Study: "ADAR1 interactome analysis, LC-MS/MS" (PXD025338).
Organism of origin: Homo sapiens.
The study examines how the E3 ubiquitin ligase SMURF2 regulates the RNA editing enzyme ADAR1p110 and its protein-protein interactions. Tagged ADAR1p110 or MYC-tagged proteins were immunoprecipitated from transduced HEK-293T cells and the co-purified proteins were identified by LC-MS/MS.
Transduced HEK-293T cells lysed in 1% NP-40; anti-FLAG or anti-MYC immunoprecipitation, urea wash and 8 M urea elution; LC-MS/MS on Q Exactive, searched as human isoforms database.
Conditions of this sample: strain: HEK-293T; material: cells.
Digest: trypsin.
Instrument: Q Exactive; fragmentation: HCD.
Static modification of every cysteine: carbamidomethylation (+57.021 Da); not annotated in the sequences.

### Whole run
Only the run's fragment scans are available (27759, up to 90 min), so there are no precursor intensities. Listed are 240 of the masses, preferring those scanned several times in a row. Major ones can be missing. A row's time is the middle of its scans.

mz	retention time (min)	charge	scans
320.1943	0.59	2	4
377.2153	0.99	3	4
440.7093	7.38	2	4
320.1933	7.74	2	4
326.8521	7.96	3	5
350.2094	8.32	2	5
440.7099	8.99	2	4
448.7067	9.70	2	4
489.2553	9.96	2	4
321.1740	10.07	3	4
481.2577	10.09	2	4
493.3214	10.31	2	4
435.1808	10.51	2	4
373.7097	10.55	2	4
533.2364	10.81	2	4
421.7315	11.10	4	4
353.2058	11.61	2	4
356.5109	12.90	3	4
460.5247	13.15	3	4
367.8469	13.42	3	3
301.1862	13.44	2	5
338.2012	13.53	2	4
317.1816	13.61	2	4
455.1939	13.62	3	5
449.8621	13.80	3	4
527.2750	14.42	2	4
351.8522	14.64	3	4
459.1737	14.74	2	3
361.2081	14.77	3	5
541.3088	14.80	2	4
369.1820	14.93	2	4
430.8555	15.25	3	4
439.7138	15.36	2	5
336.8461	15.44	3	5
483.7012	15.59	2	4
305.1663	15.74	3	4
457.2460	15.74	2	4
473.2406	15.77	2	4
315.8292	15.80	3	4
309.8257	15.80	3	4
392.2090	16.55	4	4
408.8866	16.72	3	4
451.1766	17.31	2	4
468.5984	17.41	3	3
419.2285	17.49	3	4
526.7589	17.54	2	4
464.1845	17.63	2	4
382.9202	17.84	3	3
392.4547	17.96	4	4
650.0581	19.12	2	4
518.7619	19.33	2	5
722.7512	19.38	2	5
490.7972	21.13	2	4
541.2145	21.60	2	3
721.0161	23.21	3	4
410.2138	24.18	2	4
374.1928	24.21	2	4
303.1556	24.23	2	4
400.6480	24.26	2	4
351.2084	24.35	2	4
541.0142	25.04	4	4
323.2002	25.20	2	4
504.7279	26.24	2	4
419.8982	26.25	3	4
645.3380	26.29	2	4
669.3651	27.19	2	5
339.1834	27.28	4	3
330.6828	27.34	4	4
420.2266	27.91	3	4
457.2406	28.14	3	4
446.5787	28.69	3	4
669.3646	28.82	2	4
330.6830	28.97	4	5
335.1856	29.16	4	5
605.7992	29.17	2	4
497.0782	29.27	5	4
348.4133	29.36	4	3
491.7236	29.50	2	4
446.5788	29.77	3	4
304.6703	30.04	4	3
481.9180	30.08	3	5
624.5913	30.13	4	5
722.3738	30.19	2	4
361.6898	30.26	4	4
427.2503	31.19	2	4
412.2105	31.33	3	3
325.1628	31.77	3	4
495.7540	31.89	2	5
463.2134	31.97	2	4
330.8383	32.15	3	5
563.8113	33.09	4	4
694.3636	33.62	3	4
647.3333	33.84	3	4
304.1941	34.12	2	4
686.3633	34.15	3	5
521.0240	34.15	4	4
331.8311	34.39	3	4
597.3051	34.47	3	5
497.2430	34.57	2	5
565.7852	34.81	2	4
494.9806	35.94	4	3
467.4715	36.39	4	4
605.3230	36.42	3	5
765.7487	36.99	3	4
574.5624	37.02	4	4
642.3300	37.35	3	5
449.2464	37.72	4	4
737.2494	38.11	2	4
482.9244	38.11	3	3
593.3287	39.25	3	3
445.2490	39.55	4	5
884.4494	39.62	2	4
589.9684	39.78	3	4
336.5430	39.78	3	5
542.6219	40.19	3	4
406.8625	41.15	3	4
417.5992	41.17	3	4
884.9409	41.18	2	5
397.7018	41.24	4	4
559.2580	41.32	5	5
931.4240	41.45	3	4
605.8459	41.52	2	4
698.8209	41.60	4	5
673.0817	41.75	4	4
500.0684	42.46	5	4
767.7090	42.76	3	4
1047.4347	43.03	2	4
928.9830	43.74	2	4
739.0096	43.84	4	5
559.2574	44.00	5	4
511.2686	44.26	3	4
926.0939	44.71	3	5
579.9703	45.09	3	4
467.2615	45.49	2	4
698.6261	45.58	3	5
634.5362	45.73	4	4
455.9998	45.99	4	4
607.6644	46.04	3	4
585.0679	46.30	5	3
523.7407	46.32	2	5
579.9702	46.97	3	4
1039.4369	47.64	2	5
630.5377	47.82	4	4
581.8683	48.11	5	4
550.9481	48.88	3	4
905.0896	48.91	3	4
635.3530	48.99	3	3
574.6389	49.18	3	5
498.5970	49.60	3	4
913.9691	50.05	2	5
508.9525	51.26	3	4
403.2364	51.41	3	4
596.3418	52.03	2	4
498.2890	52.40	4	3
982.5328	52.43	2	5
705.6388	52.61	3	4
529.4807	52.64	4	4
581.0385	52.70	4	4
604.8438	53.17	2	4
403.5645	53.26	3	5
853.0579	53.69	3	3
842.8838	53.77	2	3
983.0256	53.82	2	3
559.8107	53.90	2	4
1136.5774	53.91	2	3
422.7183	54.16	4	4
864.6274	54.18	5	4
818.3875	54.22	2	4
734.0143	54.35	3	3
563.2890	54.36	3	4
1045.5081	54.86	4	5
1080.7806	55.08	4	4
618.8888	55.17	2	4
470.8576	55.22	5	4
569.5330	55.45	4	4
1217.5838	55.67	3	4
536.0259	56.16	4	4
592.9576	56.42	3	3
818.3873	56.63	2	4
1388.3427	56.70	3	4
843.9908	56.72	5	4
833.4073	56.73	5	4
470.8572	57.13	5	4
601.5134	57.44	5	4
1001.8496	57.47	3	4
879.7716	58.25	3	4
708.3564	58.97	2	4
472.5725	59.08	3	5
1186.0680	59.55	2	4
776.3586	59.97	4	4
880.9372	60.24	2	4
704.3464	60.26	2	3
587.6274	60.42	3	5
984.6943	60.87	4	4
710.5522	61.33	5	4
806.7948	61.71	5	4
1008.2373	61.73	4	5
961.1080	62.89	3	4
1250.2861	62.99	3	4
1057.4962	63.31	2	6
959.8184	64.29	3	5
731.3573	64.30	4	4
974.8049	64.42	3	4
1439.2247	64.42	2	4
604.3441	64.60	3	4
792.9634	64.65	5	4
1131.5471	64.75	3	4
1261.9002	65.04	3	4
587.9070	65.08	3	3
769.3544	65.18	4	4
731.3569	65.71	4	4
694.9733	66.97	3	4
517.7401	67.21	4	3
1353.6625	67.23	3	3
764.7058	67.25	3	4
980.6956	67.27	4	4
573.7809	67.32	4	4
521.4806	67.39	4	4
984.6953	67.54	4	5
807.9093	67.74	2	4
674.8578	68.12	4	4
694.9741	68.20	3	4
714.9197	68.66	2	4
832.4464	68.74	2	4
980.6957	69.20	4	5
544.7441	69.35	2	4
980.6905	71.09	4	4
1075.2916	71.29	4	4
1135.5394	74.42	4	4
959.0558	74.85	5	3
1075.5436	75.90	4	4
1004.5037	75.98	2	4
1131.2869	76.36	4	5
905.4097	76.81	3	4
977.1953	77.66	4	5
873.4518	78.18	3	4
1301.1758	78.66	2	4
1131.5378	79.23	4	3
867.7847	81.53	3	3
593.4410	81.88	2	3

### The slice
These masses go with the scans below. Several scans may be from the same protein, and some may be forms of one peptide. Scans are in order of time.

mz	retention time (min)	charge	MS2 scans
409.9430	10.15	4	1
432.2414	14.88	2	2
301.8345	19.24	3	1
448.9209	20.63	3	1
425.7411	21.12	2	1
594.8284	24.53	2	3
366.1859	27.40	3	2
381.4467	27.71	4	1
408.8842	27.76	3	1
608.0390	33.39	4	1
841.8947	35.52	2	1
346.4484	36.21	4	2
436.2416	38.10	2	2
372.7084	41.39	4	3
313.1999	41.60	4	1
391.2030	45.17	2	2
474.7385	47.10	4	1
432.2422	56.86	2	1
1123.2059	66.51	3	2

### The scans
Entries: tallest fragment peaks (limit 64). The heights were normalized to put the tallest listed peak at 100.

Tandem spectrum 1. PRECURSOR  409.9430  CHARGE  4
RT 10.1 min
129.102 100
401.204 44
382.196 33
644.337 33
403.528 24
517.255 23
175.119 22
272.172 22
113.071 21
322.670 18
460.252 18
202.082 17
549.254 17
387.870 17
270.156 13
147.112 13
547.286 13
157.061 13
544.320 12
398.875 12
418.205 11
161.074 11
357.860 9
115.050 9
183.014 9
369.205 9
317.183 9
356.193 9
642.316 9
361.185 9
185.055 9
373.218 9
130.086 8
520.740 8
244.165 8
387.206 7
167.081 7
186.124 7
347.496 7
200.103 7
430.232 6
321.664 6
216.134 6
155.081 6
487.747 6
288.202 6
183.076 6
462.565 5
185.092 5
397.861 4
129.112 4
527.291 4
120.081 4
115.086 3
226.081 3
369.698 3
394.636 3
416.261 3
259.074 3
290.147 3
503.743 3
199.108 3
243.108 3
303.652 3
Annotation: no assignments
Possible peptides: unidentified

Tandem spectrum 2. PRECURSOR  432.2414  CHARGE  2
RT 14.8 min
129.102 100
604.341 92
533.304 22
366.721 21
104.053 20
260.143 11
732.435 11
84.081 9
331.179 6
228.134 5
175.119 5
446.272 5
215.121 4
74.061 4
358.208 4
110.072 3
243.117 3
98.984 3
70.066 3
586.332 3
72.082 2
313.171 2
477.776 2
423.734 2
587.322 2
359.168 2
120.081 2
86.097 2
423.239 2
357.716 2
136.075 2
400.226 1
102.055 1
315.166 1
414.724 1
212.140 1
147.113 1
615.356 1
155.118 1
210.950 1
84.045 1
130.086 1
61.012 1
Annotation: y1 = 175.119, y4 = 446.272, y5 = 533.304, y6 = 604.341, y7 = 732.435, y7^2 = 366.721, b2 = 260.143, b3 = 331.179, y6-18 = 586.332, y7-18^2 = 357.716, y7-17^2 = 358.208, b2-17 = 243.117, b3-18 = 313.171, parent-18^2 = 423.239, immonium T = 74.061, immonium K-17 = 84.081, immonium L/I = 86.097, immonium M = 104.053
Possible peptides:
1) MKASGTLR 0.99
Source protein: Large ribosomal subunit protein eL20 (RPL18A, Q02543)

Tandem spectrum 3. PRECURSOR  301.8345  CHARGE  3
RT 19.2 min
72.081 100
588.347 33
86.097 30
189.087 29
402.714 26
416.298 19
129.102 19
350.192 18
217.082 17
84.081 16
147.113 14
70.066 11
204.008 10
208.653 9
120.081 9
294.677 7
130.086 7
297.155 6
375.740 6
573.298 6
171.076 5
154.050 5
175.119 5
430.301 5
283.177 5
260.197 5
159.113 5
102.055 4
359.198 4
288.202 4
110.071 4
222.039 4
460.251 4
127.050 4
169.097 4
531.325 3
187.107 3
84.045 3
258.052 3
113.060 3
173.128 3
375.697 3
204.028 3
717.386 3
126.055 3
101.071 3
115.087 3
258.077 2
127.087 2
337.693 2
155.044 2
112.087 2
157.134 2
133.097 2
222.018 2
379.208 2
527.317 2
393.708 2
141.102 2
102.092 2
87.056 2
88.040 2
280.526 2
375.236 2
Annotation: y1 = 147.113, y3 = 416.298, y3^2 = 208.653, y4 = 531.325, y5 = 588.347, y5^2 = 294.677, y6 = 717.386, y6^2 = 359.198, y7^2 = 402.714, b2 = 187.107, y1-18 = 129.102, y1-17 = 130.086, y6-18^2 = 350.192, y7-18^2 = 393.708, b2-18 = 169.097, a2 = 159.113, int SE-28 = 189.087, int SE = 217.082, immonium V = 72.081, immonium E-18 = 84.045, immonium K-17 = 84.081, immonium L/I = 86.097, immonium D = 88.040, immonium E = 102.055, immonium R-17 = 112.087
Possible peptides:
1) VSEGDLRK 0.99
Source protein: Replication factor C subunit 4 (RFC4, P35249)

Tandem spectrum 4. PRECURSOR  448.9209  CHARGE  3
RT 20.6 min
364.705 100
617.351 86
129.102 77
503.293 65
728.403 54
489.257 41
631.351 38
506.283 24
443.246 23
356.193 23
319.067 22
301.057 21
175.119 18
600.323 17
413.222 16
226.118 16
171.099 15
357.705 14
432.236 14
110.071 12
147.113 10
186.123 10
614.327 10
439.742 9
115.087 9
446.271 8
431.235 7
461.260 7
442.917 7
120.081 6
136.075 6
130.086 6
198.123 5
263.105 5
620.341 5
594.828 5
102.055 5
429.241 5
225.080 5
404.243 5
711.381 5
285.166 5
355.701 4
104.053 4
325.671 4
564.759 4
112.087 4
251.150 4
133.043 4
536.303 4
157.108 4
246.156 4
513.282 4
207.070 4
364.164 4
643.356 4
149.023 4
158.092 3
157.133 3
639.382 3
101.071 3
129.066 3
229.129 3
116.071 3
Annotation: y1 = 175.119, y2 = 246.156, y4 = 446.271, y5 = 503.293, y6 = 631.351, y7 = 728.403, y7^2 = 364.705, y12^2 = 594.828, b3 = 285.166, b4 = 432.236, b5 = 489.257, b6 = 617.351, b7^2 = 357.705, y1-18 = 157.108, y1-17 = 158.092, y2-17 = 229.129, y4-17 = 429.241, y6-17 = 614.327, y7-17 = 711.381, y7-18^2 = 355.701, y7-17^2 = 356.193, b6-17 = 600.323, b8-17^2 = 413.222, a4 = 404.243, a5 = 461.260, parent-18^3 = 442.917, parent-17^3 = 443.246, int GA = 129.066, int GK = 186.123, int PQ-28 = 198.123, int PQ = 226.118, immonium Q = 101.071, immonium R-17 = 112.087, immonium F = 120.081
Possible peptides:
1) RGAFGKPQGTVAR 0.99
Source protein: Large ribosomal subunit protein uL16 (RPL10, P27635) (or a close relative)

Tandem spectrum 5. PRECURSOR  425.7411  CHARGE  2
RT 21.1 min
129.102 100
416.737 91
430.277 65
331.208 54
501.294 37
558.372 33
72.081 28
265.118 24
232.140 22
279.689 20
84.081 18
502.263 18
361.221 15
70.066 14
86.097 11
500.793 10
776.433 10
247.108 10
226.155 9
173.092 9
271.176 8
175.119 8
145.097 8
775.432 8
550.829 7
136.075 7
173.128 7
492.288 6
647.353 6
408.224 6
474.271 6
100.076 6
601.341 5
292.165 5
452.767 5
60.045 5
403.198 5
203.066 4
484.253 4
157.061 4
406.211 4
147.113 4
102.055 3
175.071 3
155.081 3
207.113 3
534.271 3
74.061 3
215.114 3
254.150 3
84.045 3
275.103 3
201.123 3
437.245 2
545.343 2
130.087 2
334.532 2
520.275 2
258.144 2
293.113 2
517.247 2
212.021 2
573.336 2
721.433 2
Annotation: y1 = 175.119, y2 = 232.140, y3 = 331.208, y4 = 430.277, y5 = 558.372, y5^2 = 279.689, y6 = 721.433, y6^2 = 361.221, b2 = 293.113, b4 = 520.275, y2-17 = 215.114, y5-17^2 = 271.176, b2-18 = 275.103, b3-18 = 403.198, b4-18 = 502.263, a1 = 102.055, a2 = 265.118, parent-18^2 = 416.737, int YK = 292.165, immonium V = 72.081, immonium E-18 = 84.045, immonium K-17 = 84.081, immonium Y = 136.075
Possible peptides:
1) EYKVVGR 0.99
Source protein: Large ribosomal subunit protein eL20 (RPL18A, Q02543)

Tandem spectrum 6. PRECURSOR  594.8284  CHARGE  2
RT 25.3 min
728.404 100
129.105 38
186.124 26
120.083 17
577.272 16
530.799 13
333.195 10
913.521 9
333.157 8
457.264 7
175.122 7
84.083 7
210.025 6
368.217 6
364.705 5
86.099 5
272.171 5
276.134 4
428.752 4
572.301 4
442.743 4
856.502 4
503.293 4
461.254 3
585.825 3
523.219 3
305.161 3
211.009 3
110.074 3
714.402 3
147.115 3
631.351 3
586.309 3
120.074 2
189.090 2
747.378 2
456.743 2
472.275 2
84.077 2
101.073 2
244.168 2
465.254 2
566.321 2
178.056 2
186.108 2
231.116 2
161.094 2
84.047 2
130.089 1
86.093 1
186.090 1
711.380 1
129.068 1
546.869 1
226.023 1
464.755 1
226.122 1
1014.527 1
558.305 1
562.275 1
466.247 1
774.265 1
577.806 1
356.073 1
Compared with scan 4, this peptide measures about 156.10 Da lighter. Shared peaks include that scan's y1, y5, y6, y7 and y7^2. Shifted by that mass: scan 4's b3 to 129.068 (b2 here), b4 to 276.134 (b3 here), b5 to 333.157 (b4 here), b6 to 461.254 (b5 here).
Annotation: y1 = 175.122, y5 = 503.293, y6 = 631.351, y7 = 728.404, y7^2 = 364.705, y8 = 856.502, y8^2 = 428.752, y9 = 913.521, y9^2 = 457.264, y10^2 = 530.799, y11^2 = 566.321, b2 = 129.068, b3 = 276.134, b4 = 333.157, b5 = 461.254, b6 = 558.305, b11 = 1014.527, y7-17 = 711.380, a4 = 305.161, parent-18^2 = 585.825, parent-17^2 = 586.309, int GK = 186.124, int FGK = 333.195, immonium F = 120.083
Possible peptides:
1) GAFGKPQGTVAR 0.99
Source protein: Large ribosomal subunit protein uL16 (RPL10, P27635) (or a close relative)

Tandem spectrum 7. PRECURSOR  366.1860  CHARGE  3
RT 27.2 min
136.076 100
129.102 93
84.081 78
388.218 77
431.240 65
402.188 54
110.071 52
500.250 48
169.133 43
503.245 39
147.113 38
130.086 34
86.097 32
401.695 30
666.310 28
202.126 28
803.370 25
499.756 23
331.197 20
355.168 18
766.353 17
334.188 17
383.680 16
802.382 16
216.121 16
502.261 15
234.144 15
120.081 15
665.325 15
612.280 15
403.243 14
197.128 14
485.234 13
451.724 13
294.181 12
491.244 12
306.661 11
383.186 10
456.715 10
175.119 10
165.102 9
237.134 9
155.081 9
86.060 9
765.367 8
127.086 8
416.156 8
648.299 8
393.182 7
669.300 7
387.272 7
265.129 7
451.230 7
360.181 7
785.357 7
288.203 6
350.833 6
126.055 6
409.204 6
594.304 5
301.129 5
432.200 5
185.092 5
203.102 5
Annotation: y1 = 147.113, y2 = 234.144, y3 = 331.197, y8^2 = 451.724, y9^2 = 500.250, b7 = 766.353, y1-18 = 129.102, y1-17 = 130.086, y9-18^2 = 491.244, parent-18^3 = 360.181, immonium K-17 = 84.081
Possible peptides:
1) PPCSPVQPSK 0.75
Source protein: Double-stranded RNA-binding protein Staufen homolog 2 (STAU2, Q9NUL3), if the peptide is right

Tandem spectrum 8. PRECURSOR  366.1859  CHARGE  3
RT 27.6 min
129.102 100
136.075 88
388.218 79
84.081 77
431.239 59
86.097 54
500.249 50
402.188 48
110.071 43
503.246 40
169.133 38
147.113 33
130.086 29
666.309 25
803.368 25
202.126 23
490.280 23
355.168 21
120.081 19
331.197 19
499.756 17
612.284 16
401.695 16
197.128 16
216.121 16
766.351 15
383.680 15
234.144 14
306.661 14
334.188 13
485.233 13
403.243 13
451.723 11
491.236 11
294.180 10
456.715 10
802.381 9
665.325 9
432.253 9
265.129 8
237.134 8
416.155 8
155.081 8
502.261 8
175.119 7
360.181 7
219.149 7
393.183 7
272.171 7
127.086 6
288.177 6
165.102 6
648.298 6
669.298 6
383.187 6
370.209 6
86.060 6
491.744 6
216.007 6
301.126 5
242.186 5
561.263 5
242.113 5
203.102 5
Annotation: y1 = 147.113, y2 = 234.144, y3 = 331.197, y8^2 = 451.723, y9^2 = 500.249, b7 = 766.351, y1-18 = 129.102, y1-17 = 130.086, parent-18^3 = 360.181, immonium K-17 = 84.081
Possible peptides:
1) PPCSPVQPSK 0.70
Source protein: Double-stranded RNA-binding protein Staufen homolog 2 (STAU2, Q9NUL3), if the peptide is right

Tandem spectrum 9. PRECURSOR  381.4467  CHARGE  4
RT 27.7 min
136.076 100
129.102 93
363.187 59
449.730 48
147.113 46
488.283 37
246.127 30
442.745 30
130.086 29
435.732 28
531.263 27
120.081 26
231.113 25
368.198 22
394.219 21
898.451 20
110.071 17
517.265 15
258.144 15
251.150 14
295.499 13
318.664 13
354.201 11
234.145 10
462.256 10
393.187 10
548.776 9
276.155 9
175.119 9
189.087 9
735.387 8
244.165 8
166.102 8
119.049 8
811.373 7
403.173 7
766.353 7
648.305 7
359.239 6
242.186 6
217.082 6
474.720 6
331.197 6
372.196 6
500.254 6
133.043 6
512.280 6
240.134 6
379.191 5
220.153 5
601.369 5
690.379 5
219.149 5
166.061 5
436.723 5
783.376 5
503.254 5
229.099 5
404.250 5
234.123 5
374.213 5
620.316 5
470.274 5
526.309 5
Annotation: y1 = 147.113, y2 = 276.155, y3 = 363.187, y4 = 462.256, b2 = 251.150, b5^2 = 318.664, b6 = 735.387, b6^2 = 368.198, b7 = 898.451, b7^2 = 449.730, b8^2 = 531.263, y1-18 = 129.102, y1-17 = 130.086, y2-18 = 258.144, int SE-28 = 189.087, int SE = 217.082, immonium H = 110.071, immonium Y = 136.076
Possible peptides:
1) LHNDRVYYVSEK 0.99
Source protein: 60S ribosome subunit biogenesis protein NIP7 homolog (NIP7, Q9Y221)

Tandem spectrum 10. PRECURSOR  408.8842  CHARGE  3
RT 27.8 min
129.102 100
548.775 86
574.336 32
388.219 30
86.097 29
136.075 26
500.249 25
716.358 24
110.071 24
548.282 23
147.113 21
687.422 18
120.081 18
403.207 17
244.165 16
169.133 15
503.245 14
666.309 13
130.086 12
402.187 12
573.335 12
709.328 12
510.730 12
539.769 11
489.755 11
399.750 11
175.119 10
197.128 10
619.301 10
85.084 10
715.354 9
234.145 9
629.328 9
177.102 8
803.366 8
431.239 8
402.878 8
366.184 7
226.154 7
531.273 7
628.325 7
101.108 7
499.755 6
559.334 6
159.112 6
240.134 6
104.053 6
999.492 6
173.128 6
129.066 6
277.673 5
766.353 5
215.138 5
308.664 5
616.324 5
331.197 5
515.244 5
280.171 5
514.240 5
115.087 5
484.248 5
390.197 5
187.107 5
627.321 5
Annotation: no assignments
Possible peptides: unassigned

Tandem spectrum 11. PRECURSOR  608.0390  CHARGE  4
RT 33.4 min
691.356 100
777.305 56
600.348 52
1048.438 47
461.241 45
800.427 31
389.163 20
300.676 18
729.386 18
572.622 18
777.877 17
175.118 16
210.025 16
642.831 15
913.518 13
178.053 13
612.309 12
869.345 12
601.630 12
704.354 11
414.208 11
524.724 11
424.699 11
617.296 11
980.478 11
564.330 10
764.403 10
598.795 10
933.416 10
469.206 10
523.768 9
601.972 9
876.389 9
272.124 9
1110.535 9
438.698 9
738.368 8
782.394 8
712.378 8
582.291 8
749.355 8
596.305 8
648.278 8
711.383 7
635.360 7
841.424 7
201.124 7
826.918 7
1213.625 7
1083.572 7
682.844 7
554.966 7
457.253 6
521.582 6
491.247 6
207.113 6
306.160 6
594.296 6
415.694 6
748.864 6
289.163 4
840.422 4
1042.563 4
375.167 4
Annotation: y1 = 175.118, y5 = 600.348, y5^2 = 300.676, y6 = 729.386, y7 = 800.427, y8 = 913.518, y8^2 = 457.253, y9 = 1042.563, y11 = 1213.625, y12^2 = 642.831, y13^2 = 691.356, y13^3 = 461.241, y14^2 = 748.864, y16^2 = 826.918, b5 = 648.278, b6^2 = 389.163, b7 = 876.389, b7^2 = 438.698, b8 = 933.416, b9 = 1048.438, b9^2 = 524.724, y6-18 = 711.383, y11-17^2 = 598.795, y13-17^2 = 682.844, int VGD = 272.124, int PAGNE = 469.206, int PAGNEL = 582.291
Possible peptides:
1) TCRETEVGDPAGNELAEPEAKR 0.99
Source protein: tRNA-dihydrouridine(47) synthase [NAD(P)(+)]-like (DUS3L, Q96G46)

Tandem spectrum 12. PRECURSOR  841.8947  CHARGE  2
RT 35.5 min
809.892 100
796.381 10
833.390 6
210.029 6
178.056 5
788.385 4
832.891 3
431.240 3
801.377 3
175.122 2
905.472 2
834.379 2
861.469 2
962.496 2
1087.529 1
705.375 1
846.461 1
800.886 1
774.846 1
Annotation: y1 = 175.122, y6 = 705.375, y7 = 861.469, y7^2 = 431.240, y10-17 = 1087.529, parent-64^2 = 809.892, parent-18^2 = 832.891, parent-17^2 = 833.390
Possible peptides:
1) M[Oxidation]LSCAGADRLQTGMR 0.60
Source protein: Large ribosomal subunit protein uL16 (RPL10, P27635) (or a close relative), if the peptide is right

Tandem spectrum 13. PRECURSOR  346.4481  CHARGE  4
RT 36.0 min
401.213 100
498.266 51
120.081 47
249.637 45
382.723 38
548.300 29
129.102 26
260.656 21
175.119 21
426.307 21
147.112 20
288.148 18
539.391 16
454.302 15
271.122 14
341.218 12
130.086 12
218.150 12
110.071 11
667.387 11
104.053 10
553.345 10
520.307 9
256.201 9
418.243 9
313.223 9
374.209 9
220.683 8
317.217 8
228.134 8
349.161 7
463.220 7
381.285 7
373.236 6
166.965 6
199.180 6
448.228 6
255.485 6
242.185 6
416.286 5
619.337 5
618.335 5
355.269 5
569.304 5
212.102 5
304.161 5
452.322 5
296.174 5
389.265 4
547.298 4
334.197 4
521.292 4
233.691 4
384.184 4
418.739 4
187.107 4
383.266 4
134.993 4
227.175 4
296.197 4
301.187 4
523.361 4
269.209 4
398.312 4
Annotation: y1 = 147.112, y2 = 218.150, y3 = 317.217, y4 = 416.286, y5 = 553.345, y6 = 667.387, y6^2 = 334.197, y7^2 = 382.723, y7^3 = 255.485, y8^2 = 418.243, b2 = 288.148, b4 = 548.300, b5 = 619.337, y1-18 = 129.102, y1-17 = 130.086, y7-17^2 = 374.209, b2-17 = 271.122, a3 = 373.236, a4 = 520.307, int PNH = 349.161, int PNHV = 448.228, int PNHVV = 547.298, int PNHVVA = 618.335, immonium M = 104.053, immonium H = 110.071, immonium F = 120.081
Possible peptides:
1) MRIFAPNHVVAK 0.99
Source protein: Large ribosomal subunit protein eL20 (RPL18A, Q02543)

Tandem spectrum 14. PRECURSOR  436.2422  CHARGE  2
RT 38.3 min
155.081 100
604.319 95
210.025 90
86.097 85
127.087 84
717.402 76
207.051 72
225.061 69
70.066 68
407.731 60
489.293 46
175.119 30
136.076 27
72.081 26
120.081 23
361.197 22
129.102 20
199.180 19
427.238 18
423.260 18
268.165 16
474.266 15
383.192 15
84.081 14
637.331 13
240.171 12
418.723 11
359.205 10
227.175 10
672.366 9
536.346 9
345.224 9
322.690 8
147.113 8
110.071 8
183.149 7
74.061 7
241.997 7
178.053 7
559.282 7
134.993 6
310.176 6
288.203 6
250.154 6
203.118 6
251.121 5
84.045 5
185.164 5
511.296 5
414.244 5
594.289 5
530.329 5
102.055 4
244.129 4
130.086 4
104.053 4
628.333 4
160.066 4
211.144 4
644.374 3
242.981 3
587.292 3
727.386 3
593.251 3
Annotation: y1 = 175.119, y2 = 361.197, y3 = 489.293, y4 = 604.319, y5 = 717.402, y5^2 = 359.205, y6^2 = 407.731, b2 = 155.081, b3 = 268.165, b4 = 383.192, y4-17 = 587.292, b3-18 = 250.154, a2 = 127.087, a3 = 240.171, parent-18^2 = 427.238, int PL-28 = 183.149, int PL = 211.144, int DK = 244.129, immonium P = 70.066, immonium K-17 = 84.081, immonium L/I = 86.097
Possible peptides:
1) GPLDKWR 0.99
Source protein: Large ribosomal subunit protein uL16 (RPL10, P27635) (or a close relative)

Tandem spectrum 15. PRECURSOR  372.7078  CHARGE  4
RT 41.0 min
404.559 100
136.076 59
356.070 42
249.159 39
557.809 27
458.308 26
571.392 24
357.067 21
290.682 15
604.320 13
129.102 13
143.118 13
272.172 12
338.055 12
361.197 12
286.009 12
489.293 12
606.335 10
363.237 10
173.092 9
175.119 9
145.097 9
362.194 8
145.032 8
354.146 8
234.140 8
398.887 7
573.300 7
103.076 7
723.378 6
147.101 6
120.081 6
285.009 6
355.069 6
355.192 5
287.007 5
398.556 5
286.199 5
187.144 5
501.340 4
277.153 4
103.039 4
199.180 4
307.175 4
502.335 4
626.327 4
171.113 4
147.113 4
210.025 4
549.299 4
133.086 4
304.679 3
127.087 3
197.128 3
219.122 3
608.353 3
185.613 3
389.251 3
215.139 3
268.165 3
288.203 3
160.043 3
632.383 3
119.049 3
Against scan 14, this peptide measures about 616.33 Da heavier. Recurring here: that scan's y1, y2, y3 and y4.
Annotation: y1 = 175.119, y2 = 361.197, y3 = 489.293, y4 = 604.320, y9^2 = 557.809, y10^2 = 606.335, y10^3 = 404.559, b2 = 277.153, y9-17^2 = 549.299, a2 = 249.159, int GPL = 268.165, int PSRGPL = 608.353, immonium Y = 136.076
Possible peptides:
1) YIPSRGPLDKWR 0.99
Source protein: Large ribosomal subunit protein uL16 (RPL10, P27635)

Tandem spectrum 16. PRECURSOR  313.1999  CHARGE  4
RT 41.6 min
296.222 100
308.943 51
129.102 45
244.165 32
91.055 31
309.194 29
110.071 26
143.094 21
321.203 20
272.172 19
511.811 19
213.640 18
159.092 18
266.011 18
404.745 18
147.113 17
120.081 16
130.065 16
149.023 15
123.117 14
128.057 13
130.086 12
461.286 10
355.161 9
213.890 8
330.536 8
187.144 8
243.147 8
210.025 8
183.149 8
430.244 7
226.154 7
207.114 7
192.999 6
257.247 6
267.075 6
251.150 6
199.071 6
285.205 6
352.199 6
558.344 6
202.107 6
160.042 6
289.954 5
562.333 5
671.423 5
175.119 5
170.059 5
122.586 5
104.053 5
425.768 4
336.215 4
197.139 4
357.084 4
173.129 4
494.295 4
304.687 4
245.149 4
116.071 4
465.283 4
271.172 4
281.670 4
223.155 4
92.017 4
Annotation: y1 = 147.113, y2 = 244.165, y2^2 = 122.586, y3 = 430.244, y4 = 558.344, y5 = 671.423, y5^2 = 336.215, y6^2 = 404.745, y7^2 = 461.286, y8^2 = 511.811, y1-18 = 129.102, y1-17 = 130.086, y2-18 = 226.154, y3-17^2 = 207.114, b5-17 = 562.333, b5-17^2 = 281.670, parent-17^4 = 308.943, int TLH = 352.199, int TLHI = 465.283, immonium H = 110.071, immonium W = 159.092, parent-17^4 iso1 = 309.194
Possible peptides:
1) KVTLHIKWPK 0.99
Source protein: ATP-dependent RNA helicase DHX30 (DHX30, Q7L2E3)

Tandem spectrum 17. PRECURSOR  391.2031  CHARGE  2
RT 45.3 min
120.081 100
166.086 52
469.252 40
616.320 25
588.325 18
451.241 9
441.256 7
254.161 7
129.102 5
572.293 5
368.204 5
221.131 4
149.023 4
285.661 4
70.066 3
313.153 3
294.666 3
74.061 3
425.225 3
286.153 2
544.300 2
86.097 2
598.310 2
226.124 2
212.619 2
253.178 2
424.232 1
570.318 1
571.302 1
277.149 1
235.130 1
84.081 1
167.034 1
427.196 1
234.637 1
Annotation: no assignments
Possible peptides: no confident match

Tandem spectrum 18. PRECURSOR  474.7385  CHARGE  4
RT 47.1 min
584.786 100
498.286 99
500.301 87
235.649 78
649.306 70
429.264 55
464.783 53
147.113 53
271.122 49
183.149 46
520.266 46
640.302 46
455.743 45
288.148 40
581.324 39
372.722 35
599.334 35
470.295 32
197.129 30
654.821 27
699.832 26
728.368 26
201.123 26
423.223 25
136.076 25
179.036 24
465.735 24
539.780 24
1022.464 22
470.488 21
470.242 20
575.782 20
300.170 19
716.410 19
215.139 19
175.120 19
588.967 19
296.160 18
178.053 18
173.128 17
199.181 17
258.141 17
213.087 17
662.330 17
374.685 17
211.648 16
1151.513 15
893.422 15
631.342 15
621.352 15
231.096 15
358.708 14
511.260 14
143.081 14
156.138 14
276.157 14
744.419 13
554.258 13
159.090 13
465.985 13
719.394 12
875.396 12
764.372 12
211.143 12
Annotation: y1 = 147.113, y2 = 276.157, y3 = 423.223, y4 = 554.258, y7^2 = 455.743, y8^2 = 520.266, y9^2 = 584.786, y10^2 = 649.306, y11^2 = 699.832, y14^3 = 588.967, b2 = 288.148, b4 = 498.286, b5 = 599.334, b5^2 = 300.170, b6 = 728.368, y2-18 = 258.141, y8-18^2 = 511.260, y9-18^2 = 575.782, y10-18^2 = 640.302, b2-17 = 271.122, b5-18 = 581.324, parent-18^4 = 470.242, parent-17^4 = 470.488, int PL-28 = 183.149, int LT-18 = 197.129, int PL = 211.143, int TE-18 = 213.087, int LT = 215.139, int TE = 231.096
Possible peptides:
1) MRPLTEEETRVMFEK 0.99
Source protein: 60S ribosome subunit biogenesis protein NIP7 homolog (NIP7, Q9Y221)

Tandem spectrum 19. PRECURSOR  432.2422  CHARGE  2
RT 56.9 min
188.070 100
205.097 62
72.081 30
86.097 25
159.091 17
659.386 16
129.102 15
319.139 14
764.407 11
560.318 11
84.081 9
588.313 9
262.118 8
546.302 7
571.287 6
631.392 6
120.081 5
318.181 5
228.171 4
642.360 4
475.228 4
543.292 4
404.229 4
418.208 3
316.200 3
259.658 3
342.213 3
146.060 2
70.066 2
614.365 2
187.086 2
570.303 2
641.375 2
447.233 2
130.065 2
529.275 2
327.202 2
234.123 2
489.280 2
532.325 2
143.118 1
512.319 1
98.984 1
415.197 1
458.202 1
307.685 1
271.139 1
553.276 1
Annotation: y1 = 205.097, y2 = 318.181, y6 = 764.407, b2 = 228.171, b3 = 342.213, b4 = 489.280, b5 = 546.302, b6 = 659.386, y1-18 = 187.086, b5-17 = 529.275, b6-18 = 641.375, b6-17 = 642.360, a6 = 631.392, int NF-28 = 234.123, int NF = 262.118, int NFG = 319.139, int KNFG = 447.233, immonium V = 72.081, immonium K-17 = 84.081, immonium L/I = 86.097, immonium F = 120.081, immonium W = 159.091
Possible peptides:
1) VKNFGIW 0.99
Source protein: Large ribosomal subunit protein eL20 (RPL18A, Q02543)

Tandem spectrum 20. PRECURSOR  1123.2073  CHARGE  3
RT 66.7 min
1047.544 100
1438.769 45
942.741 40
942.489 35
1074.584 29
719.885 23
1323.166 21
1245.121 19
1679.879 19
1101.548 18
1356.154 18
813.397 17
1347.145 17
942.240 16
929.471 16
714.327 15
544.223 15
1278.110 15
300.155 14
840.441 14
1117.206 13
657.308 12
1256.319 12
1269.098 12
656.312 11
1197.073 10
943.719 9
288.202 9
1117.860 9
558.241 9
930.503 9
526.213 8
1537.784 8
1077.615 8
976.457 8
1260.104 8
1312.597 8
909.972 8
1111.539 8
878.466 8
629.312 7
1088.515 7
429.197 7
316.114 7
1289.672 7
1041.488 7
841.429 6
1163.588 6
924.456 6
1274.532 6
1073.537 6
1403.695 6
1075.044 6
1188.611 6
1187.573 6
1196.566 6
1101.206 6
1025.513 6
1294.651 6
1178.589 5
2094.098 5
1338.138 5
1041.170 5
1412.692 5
Annotation: no assignments
Possible peptides: unknown

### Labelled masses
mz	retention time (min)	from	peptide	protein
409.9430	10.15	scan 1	unknown	-
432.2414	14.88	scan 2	MKASGTLR	RPL18A
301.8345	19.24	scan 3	VSEGDLRK	RFC4
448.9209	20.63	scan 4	RGAFGKPQGTVAR	RPL10 (or a close relative)
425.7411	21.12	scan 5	EYKVVGR	RPL18A
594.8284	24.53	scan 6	GAFGKPQGTVAR	RPL10 (or a close relative)
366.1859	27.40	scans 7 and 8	PPCSPVQPSK (uncertain)	STAU2, if the peptide is right
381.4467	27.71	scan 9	LHNDRVYYVSEK	NIP7
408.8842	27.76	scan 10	unknown	-
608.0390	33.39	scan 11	TCRETEVGDPAGNELAEPEAKR	DUS3L
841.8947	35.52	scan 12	M[Oxidation]LSCAGADRLQTGMR (uncertain)	RPL10 (or a close relative), if the peptide is right
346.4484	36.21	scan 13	MRIFAPNHVVAK	RPL18A
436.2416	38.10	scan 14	GPLDKWR	RPL10 (or a close relative)
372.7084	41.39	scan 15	YIPSRGPLDKWR	RPL10
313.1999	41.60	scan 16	KVTLHIKWPK	DHX30
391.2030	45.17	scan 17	unknown	-
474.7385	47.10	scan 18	MRPLTEEETRVMFEK	NIP7
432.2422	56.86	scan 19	VKNFGIW	RPL18A
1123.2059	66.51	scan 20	unknown	-

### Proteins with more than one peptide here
- Scans 2, 5, 13 and 19: 4 peptides of Large ribosomal subunit protein eL20 (RPL18A, Q02543). These scans cover residues 1-15, 30-41 and 75-81 of its 176 residues.
- Scans 4, 6, 14 and 15: 4 peptides of Large ribosomal subunit protein uL16 (RPL10, P27635). These scans cover residues 116-128 and 199-210 of its 214 residues. 3 of the peptides could also come from a close relative. Scan 12 may belong here too.
- Scans 9 and 18: 2 peptides of 60S ribosome subunit biogenesis protein NIP7 homolog (NIP7, Q9Y221). These scans cover residues 1-15 and 39-50 of its 180 residues.